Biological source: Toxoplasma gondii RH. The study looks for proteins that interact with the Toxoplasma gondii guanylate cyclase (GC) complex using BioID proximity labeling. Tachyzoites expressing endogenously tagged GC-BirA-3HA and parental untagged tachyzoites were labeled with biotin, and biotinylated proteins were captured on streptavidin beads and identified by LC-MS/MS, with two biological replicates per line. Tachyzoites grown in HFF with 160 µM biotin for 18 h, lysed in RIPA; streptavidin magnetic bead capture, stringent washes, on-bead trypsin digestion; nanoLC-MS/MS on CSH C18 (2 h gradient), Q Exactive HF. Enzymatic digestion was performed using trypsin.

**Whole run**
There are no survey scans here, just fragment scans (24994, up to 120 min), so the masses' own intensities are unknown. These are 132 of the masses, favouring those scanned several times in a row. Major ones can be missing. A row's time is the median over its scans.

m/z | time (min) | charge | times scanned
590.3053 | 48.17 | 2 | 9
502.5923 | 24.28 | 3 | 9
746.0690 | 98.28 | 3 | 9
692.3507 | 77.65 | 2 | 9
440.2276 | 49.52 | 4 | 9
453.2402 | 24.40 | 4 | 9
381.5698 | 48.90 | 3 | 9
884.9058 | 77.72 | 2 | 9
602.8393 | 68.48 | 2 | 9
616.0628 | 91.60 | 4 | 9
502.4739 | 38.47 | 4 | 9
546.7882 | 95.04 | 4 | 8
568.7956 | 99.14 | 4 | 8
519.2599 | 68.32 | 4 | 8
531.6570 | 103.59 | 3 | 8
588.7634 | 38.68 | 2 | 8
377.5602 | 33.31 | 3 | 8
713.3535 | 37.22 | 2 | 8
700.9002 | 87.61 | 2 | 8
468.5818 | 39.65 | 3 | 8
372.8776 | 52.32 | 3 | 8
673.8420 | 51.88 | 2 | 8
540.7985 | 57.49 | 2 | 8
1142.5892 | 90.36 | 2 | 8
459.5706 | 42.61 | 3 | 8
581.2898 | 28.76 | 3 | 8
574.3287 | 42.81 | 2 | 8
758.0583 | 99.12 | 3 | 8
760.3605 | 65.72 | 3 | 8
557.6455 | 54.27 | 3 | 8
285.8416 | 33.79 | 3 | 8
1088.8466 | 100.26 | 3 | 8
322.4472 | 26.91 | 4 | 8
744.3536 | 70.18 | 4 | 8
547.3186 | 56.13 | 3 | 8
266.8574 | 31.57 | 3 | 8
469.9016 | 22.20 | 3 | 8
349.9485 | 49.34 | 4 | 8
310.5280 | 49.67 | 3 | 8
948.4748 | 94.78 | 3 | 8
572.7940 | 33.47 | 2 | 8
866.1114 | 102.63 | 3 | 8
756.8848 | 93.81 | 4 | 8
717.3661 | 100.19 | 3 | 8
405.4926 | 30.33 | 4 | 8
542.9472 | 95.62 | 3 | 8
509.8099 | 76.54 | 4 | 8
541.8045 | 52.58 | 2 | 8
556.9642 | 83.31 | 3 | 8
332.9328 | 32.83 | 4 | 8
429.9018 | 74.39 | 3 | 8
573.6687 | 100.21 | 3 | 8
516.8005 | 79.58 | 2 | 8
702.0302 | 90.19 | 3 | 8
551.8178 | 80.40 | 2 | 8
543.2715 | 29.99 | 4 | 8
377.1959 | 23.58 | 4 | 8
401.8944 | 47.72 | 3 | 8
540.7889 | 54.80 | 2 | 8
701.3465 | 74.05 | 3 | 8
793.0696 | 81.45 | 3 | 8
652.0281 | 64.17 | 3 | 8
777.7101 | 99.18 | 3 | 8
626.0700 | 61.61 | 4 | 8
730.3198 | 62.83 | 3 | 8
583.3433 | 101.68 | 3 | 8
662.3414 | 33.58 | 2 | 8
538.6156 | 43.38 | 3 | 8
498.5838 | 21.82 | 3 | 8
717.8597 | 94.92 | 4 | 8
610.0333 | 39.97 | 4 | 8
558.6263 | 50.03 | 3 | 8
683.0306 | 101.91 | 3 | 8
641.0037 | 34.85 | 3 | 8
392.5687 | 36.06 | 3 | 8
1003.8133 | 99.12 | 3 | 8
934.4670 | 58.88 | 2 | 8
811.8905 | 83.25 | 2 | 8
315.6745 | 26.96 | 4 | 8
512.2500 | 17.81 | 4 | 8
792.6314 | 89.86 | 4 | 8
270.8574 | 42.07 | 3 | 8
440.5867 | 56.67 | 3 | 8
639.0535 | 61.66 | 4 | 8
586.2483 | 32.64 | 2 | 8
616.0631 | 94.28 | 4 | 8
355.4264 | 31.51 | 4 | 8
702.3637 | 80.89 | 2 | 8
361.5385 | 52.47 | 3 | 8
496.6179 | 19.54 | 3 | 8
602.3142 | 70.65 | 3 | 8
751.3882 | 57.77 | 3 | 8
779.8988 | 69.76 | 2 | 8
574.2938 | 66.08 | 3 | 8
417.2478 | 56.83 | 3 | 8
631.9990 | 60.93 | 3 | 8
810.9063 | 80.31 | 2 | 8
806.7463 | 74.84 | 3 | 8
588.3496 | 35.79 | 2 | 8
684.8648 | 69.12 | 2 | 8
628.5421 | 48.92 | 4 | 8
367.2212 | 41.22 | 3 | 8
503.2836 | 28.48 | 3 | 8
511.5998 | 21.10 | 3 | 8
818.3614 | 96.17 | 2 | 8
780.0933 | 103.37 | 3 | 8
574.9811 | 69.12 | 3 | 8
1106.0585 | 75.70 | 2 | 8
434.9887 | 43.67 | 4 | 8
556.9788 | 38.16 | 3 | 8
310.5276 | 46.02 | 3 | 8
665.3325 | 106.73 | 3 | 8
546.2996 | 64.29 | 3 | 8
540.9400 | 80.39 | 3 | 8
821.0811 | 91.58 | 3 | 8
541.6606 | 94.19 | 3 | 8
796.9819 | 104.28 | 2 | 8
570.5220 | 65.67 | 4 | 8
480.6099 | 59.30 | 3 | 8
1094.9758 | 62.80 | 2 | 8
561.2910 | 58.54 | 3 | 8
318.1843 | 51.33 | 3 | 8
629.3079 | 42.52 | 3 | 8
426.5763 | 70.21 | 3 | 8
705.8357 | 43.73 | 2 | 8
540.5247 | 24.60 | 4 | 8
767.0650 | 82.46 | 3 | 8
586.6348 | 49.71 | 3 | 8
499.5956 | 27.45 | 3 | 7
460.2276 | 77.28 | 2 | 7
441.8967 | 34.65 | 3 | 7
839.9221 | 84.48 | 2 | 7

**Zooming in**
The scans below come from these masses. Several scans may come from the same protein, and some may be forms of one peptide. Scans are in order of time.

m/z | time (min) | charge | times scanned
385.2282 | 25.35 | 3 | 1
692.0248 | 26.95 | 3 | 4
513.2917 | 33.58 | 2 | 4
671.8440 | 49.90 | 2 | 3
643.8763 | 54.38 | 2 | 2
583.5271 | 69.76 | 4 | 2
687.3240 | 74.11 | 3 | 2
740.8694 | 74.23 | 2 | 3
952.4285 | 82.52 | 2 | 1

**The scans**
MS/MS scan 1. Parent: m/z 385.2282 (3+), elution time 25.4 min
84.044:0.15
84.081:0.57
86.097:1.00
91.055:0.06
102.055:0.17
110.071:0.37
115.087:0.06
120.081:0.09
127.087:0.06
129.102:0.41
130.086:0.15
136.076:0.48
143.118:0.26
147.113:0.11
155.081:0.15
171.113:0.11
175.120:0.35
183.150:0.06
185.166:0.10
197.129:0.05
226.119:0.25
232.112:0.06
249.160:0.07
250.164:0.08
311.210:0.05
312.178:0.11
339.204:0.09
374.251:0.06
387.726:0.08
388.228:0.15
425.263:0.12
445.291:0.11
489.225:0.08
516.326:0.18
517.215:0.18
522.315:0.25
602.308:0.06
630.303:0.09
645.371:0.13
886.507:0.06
Explained peaks: 147.11 [y1 +K] | 374.25 [y3 +AR] | 445.29 [y4 +A] | 516.33 [y5 +A] | 645.37 [y6 +E] | 886.51 [y9 +GAL] | 171.11 [b2 +VA] | 129.10 [y1-18] | 130.09 [y1-17] | 143.12 [a2] | 226.12 [internal APG] | 339.20 [internal PGAL] | 84.04 [E-18 immonium] | 84.08 [K-17 immonium] | 86.10 [L/I immonium] | 102.06 [E immonium]
Peptide call: VAPGALEAAARK
Confidence in the match: confident
Protein: Acetyl-coA carboxylase (BN1205_071180, V4YZX5)

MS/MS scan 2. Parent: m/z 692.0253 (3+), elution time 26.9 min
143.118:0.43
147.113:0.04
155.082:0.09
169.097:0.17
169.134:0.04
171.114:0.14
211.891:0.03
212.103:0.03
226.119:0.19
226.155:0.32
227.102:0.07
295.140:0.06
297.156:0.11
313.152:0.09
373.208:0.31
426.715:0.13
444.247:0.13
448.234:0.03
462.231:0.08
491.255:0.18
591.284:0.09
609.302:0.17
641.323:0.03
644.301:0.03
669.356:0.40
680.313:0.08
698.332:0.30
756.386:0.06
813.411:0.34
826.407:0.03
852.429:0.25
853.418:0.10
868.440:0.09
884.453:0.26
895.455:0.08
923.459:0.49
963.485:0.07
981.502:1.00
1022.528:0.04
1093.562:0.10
Explained peaks: 147.11 [y1 +K] | 373.21 [y3 +PE] | 444.25 [y4 +A] | 669.36 [y6 +PQ] | 756.39 [y7 +S] | 813.41 [y8 +G] | 884.45 [y9 +A] | 981.50 [y10 +P] | 491.26 [y10^2] | 171.11 [b2 +AV] | 868.44 [b10] | 1022.53 [b12 +PG] | 1093.56 [b13 +A] | 963.49 [y10-18] | 143.12 [a2] | 155.08 [internal GP] | 169.10 [internal AP] | 212.10 [internal GPG] | 226.12 [internal PQ] | 226.16 [internal PK] | 227.10 [internal PE] | 295.14 [internal SPQ-18] | 297.16 [internal PQA] | 313.15 [internal SPQ]
Peptide call: AVPKPSGSSGPGAPAGSPQAPEK
Confidence in the match: confident
Protein: Acetyl-coA carboxylase (BN1205_071180, V4YZX5)

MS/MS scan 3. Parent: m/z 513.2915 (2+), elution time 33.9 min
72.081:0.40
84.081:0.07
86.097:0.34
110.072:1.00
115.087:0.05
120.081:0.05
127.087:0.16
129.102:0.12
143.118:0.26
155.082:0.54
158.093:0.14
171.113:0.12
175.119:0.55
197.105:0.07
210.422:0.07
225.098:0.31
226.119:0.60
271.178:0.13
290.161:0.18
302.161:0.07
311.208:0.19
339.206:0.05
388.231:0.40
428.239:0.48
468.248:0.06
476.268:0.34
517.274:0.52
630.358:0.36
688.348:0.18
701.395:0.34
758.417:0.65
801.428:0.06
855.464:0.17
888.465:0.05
Compared with scan 1, this peptide measures about 128.09 Da lighter. The peaks in common include scan 1's b2. Shifted by that mass: that scan's y5 to 388.23 (y4 here), y6 to 517.27 (y5 here), y9 to 758.42 (y8 here).
Explained peaks: 175.12 [y1 +R] | 388.23 [y4 +AAA] | 517.27 [y5 +E] | 630.36 [y6 +L] | 701.40 [y7 +A] | 758.42 [y8 +G] | 855.46 [y9 +P] | 428.24 [y9^2] | 171.11 [b2 +VA] | 158.09 [y1-17] | 143.12 [a2] | 127.09 [internal PG-28] | 155.08 [internal PG] | 226.12 [internal APG] | 339.21 [internal PGAL] | 468.25 [internal PGALE] | 72.08 [V immonium] | 86.10 [L/I immonium]
Peptide call: VAPGALEAAAR
Confidence in the match: confident
Protein: Acetyl-coA carboxylase (BN1205_071180, V4YZX5)

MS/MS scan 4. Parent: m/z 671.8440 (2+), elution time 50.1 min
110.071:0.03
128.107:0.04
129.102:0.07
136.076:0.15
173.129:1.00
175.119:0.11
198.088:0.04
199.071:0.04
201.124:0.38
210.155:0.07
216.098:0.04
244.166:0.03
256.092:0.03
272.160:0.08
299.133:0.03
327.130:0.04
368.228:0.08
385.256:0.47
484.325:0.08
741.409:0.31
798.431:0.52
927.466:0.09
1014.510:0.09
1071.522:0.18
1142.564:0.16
Explained peaks: 175.12 [y1 +R] | 385.26 [y3 +PL] | 484.33 [y4 +V] | 741.41 [y6 +PC[Carbamidomethyl]] | 798.43 [y7 +G] | 927.47 [y8 +E] | 1014.51 [y9 +S] | 1071.52 [y10 +G] | 1142.56 [y11 +A] | 201.12 [b2 +SI] | 272.16 [b3 +A] | 368.23 [y3-17] | 173.13 [a2] | 244.17 [a3] | 198.09 [internal AGS-18] | 216.10 [internal AGS]
Peptide call: SIAGSEGPC[Carbamidomethyl]VPLR
Confidence in the match: confident
Protein: Acetyl-coA carboxylase (BN1205_071180, V4YZX5)

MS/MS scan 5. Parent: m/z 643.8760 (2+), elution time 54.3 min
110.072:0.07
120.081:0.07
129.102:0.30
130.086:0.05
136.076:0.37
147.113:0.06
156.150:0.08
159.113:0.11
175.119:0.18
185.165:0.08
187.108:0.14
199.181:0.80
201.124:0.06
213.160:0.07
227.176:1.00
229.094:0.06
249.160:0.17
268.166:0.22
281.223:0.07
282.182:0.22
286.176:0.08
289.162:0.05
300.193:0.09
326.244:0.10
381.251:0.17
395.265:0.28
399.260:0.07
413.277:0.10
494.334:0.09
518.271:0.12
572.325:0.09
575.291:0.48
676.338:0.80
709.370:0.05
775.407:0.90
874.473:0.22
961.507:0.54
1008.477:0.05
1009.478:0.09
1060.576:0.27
Explained peaks: 175.12 [y1 +R] | 289.16 [y3 +GG] | 518.27 [y6 +GTA] | 575.29 [y7 +G] | 676.34 [y8 +T] | 775.41 [y9 +V] | 874.47 [y10 +V] | 961.51 [y11 +S] | 1060.58 [y12 +V] | 227.18 [b2 +IL] | 326.24 [b3 +V] | 413.28 [b4 +S] | 395.27 [b4-18] | 494.33 [b5-18] | 199.18 [a2] | 159.11 [internal VS-28] | 185.17 [internal LV-28] | 187.11 [internal VS] | 201.12 [internal VT] | 213.16 [internal LV] | 268.17 [internal VSV-18] | 282.18 [internal LVS-18] | 286.18 [internal VSV] | 300.19 [internal LVS] | 399.26 [internal LVSV]
Peptide call: ILVSVVTGGTAGGR
Confidence in the match: confident
Protein: Acetyl-coA carboxylase (BN1205_071180, V4YZX5)

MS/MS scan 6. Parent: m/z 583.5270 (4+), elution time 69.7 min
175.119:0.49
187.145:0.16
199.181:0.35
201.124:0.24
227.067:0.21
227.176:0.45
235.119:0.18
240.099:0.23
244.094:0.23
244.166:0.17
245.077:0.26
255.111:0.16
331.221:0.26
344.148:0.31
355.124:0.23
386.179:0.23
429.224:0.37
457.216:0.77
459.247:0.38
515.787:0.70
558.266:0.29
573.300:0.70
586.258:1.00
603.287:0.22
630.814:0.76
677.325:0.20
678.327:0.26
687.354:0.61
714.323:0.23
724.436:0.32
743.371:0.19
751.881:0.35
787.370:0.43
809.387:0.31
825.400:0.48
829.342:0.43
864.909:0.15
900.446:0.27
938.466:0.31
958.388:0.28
Explained peaks: 175.12 [y1 +R] | 331.22 [y2 +R] | 459.25 [y7^2] | 515.79 [y8^2 +I] | 573.30 [y9^2 +D] | 630.81 [y10^2 +D] | 687.35 [y11^2 +L] | 751.88 [y12^2 +E] | 809.39 [y13^2 +D] | 386.18 [b3 +DRN] | 457.22 [b4 +A] | 586.26 [b5 +E] | 714.32 [b6 +Q] | 829.34 [b7 +D] | 958.39 [b8 +E] | 787.37 [y6-17] | 743.37 [y12-17^2] | 864.91 [y14-17^2] | 255.11 [b2-17] | 429.22 [a4] | 558.27 [a5] | 199.18 [internal IL-28] | 201.12 [internal LS] | 227.07 [internal DE-18] | 227.18 [internal IL] | 244.09 [internal QD] | 245.08 [internal DE] | 344.15 [internal LDD]
Peptide call: DRNAEQDELDDILSEQERR
Confidence in the match: confident
Protein: Acetyl-coA carboxylase (BN1205_071180, V4YZX5)

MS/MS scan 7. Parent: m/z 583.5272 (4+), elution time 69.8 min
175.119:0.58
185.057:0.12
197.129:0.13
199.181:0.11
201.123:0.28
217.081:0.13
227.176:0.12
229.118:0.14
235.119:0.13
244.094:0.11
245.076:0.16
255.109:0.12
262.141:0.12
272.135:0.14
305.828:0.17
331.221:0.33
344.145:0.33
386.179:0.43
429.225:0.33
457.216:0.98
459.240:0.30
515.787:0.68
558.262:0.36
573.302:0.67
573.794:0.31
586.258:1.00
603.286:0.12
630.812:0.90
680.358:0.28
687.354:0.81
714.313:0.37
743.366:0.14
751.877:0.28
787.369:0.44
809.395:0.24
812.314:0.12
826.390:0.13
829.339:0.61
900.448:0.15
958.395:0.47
Same precursor as scan 6 and at about the same time. Recurring here: scan 6's y2, y7^2, y8^2, y9^2, y10^2, y11^2, y12^2 and y13^2.
Explained peaks: 175.12 [y1 +R] | 331.22 [y2 +R] | 459.24 [y7^2] | 515.79 [y8^2 +I] | 573.30 [y9^2 +D] | 630.81 [y10^2 +D] | 687.35 [y11^2 +L] | 751.88 [y12^2 +E] | 809.40 [y13^2 +D] | 272.14 [b2 +DR] | 386.18 [b3 +N] | 457.22 [b4 +A] | 586.26 [b5 +E] | 714.31 [b6 +Q] | 829.34 [b7 +D] | 958.40 [b8 +E] | 787.37 [y6-17] | 900.45 [y7-17] | 743.37 [y12-17^2] | 255.11 [b2-17] | 812.31 [b7-17] | 558.26 [a5] | 199.18 [internal IL-28] | 201.12 [internal LS] | 217.08 [internal SE] | 227.18 [internal IL] | 229.12 [internal LD] | 244.09 [internal QD] | 245.08 [internal DE] | 344.15 [internal LDD]
Peptide call: DRNAEQDELDDILSEQERR
Confidence in the match: confident
Protein: Acetyl-coA carboxylase (BN1205_071180, V4YZX5)

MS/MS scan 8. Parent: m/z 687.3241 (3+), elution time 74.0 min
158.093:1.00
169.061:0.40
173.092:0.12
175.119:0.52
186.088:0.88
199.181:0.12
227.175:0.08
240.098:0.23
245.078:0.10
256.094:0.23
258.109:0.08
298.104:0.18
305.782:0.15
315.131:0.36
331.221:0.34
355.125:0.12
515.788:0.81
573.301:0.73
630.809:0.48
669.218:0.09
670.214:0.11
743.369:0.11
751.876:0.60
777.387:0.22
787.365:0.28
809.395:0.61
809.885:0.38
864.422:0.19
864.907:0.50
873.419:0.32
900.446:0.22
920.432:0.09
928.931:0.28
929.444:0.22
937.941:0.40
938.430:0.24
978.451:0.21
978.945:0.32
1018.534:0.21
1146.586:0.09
Against scan 6, the neutral mass is about 271.13 Da lighter. Shared peaks include that scan's y1, y2, y8^2, y9^2, y10^2, y12^2 and y13^2. Moved by the same mass: scan 6's b4 to 186.09 (b2 here), b5 to 315.13 (b3 here).
Explained peaks: 175.12 [y1 +R] | 331.22 [y2 +R] | 515.79 [y8^2] | 573.30 [y9^2 +D] | 630.81 [y10^2 +D] | 751.88 [y12^2 +EL] | 809.40 [y13^2 +D] | 873.42 [y14^2 +Q] | 937.94 [y15^2 +E] | 186.09 [b2 +NA] | 315.13 [b3 +E] | 787.37 [y6-17] | 900.45 [y7-17] | 743.37 [y12-17^2] | 864.42 [y14-18^2] | 864.91 [y14-17^2] | 928.93 [y15-18^2] | 169.06 [b2-17] | 298.10 [b3-17] | 158.09 [a2] | 199.18 [internal IL-28] | 227.18 [internal IL] | 240.10 [internal EQ-18] | 245.08 [internal DE] | 258.11 [internal EQ]
Peptide call: NAEQDELDDILSEQERR
Confidence in the match: confident
Protein: Acetyl-coA carboxylase (BN1205_071180, V4YZX5)

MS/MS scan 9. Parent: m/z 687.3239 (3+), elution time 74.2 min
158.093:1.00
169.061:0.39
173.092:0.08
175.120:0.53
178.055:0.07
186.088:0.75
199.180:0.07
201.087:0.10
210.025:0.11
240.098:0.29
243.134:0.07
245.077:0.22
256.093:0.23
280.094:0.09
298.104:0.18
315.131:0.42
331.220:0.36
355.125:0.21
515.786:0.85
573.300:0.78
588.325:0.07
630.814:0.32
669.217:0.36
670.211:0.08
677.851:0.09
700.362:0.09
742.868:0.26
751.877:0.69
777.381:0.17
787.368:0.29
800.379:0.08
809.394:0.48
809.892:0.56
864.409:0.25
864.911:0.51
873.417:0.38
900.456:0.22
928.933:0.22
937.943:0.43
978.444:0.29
Same precursor as scan 8 and at about the same time. Shared peaks include that scan's y2, y8^2, y9^2, y10^2, y12^2, y13^2, y14^2 and y15^2.
Explained peaks: 175.12 [y1 +R] | 331.22 [y2 +R] | 588.33 [y4 +QE] | 515.79 [y8^2] | 573.30 [y9^2 +D] | 630.81 [y10^2 +D] | 751.88 [y12^2 +EL] | 809.39 [y13^2 +D] | 873.42 [y14^2 +Q] | 937.94 [y15^2 +E] | 186.09 [b2 +NA] | 315.13 [b3 +E] | 787.37 [y6-17] | 900.46 [y7-17] | 742.87 [y12-18^2] | 800.38 [y13-18^2] | 864.41 [y14-18^2] | 864.91 [y14-17^2] | 928.93 [y15-18^2] | 169.06 [b2-17] | 298.10 [b3-17] | 158.09 [a2] | 173.09 [internal AE-28] | 201.09 [internal AE] | 243.13 [internal EL] | 245.08 [internal DE] | 809.89 [y13^2+i]
Peptide call: NAEQDELDDILSEQERR
Confidence in the match: confident
Protein: Acetyl-coA carboxylase (BN1205_071180, V4YZX5)

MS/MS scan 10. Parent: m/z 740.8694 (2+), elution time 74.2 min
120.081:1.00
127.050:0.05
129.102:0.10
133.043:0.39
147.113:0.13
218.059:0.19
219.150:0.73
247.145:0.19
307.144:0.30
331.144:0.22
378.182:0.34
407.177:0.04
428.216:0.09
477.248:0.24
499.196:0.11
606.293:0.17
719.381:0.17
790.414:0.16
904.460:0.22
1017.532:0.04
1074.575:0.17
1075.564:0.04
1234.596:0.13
Explained peaks: 147.11 [y1 +K] | 307.14 [y2 +C[Carbamidomethyl]] | 378.18 [y3 +A] | 477.25 [y4 +V] | 606.29 [y5 +E] | 719.38 [y6 +L] | 790.41 [y7 +A] | 904.46 [y8 +N] | 1017.53 [y9 +L] | 1074.58 [y10 +G] | 1234.60 [y11 +C[Carbamidomethyl]] | 247.15 [b2 +FV] | 407.18 [b3 +C[Carbamidomethyl]] | 129.10 [y1-18] | 219.15 [a2] | 218.06 [internal C[Carbamidomethyl]G] | 331.14 [internal C[Carbamidomethyl]GL] | 428.22 [internal NALE] | 120.08 [F immonium] | 133.04 [C(cam) immonium]
Peptide call: FVC[Carbamidomethyl]GLNALEVAC[Carbamidomethyl]K
Confidence in the match: confident
Protein: Acetyl-coA carboxylase (BN1205_071180, V4YZX5)

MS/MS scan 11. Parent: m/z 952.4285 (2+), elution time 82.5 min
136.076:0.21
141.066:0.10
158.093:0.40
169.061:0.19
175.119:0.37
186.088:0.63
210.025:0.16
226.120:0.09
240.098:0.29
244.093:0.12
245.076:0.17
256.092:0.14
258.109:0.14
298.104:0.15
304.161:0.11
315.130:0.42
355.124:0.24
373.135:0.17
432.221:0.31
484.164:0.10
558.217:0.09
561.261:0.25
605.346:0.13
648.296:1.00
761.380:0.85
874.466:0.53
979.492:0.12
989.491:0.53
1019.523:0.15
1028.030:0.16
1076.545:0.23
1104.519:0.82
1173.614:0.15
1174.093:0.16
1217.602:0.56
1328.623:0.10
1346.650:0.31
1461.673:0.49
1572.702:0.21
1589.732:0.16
Compared with scan 9, the neutral mass is about 156.11 Da lighter. Shared peaks include that scan's b2, b3 and y1. Shifted by that mass: scan 9's y4 to 432.22 (y3 here).
Explained peaks: 175.12 [y1 +R] | 304.16 [y2 +E] | 432.22 [y3 +Q] | 561.26 [y4 +E] | 648.30 [y5 +S] | 761.38 [y6 +L] | 874.47 [y7 +I] | 989.49 [y8 +D] | 1104.52 [y9 +D] | 1217.60 [y10 +L] | 1346.65 [y11 +E] | 1461.67 [y12 +D] | 1589.73 [y13 +Q] | 186.09 [b2 +NA] | 315.13 [b3 +E] | 558.22 [b5 +QD] | 1328.62 [y11-18] | 1572.70 [y13-17] | 169.06 [b2-17] | 298.10 [b3-17] | 158.09 [a2] | 240.10 [internal EQ-18] | 244.09 [internal QD] | 245.08 [internal DE] | 258.11 [internal EQ] | 355.12 [internal EQD-18] | 373.14 [internal EQD]
Peptide call: NAEQDELDDILSEQER
Confidence in the match: confident
Protein: Acetyl-coA carboxylase (BN1205_071180, V4YZX5)

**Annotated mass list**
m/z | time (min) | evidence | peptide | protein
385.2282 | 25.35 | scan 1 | VAPGALEAAARK | Acetyl-coA carboxylase (V4YZX5)
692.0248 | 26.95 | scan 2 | AVPKPSGSSGPGAPAGSPQAPEK | Acetyl-coA carboxylase (V4YZX5)
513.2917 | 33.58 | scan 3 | VAPGALEAAAR | Acetyl-coA carboxylase (V4YZX5)
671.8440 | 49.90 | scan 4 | SIAGSEGPC[Carbamidomethyl]VPLR | Acetyl-coA carboxylase (V4YZX5)
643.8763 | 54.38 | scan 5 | ILVSVVTGGTAGGR | Acetyl-coA carboxylase (V4YZX5)
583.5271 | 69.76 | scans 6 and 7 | DRNAEQDELDDILSEQERR | Acetyl-coA carboxylase (V4YZX5)
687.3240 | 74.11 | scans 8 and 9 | NAEQDELDDILSEQERR | Acetyl-coA carboxylase (V4YZX5)
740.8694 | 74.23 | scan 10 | FVC[Carbamidomethyl]GLNALEVAC[Carbamidomethyl]K | Acetyl-coA carboxylase (V4YZX5)
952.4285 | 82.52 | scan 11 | NAEQDELDDILSEQER | Acetyl-coA carboxylase (V4YZX5)

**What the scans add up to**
- Scans 1, 2, 3, 4, 5, 6, 7, 8, 9, 10 and 11: 9 peptides of Acetyl-coA carboxylase (BN1205_071180, V4YZX5). These scans cover residues 2268-2290, 2321-2334, 2346-2377, 2438-2449 and 2474-2486 of its 3400 residues.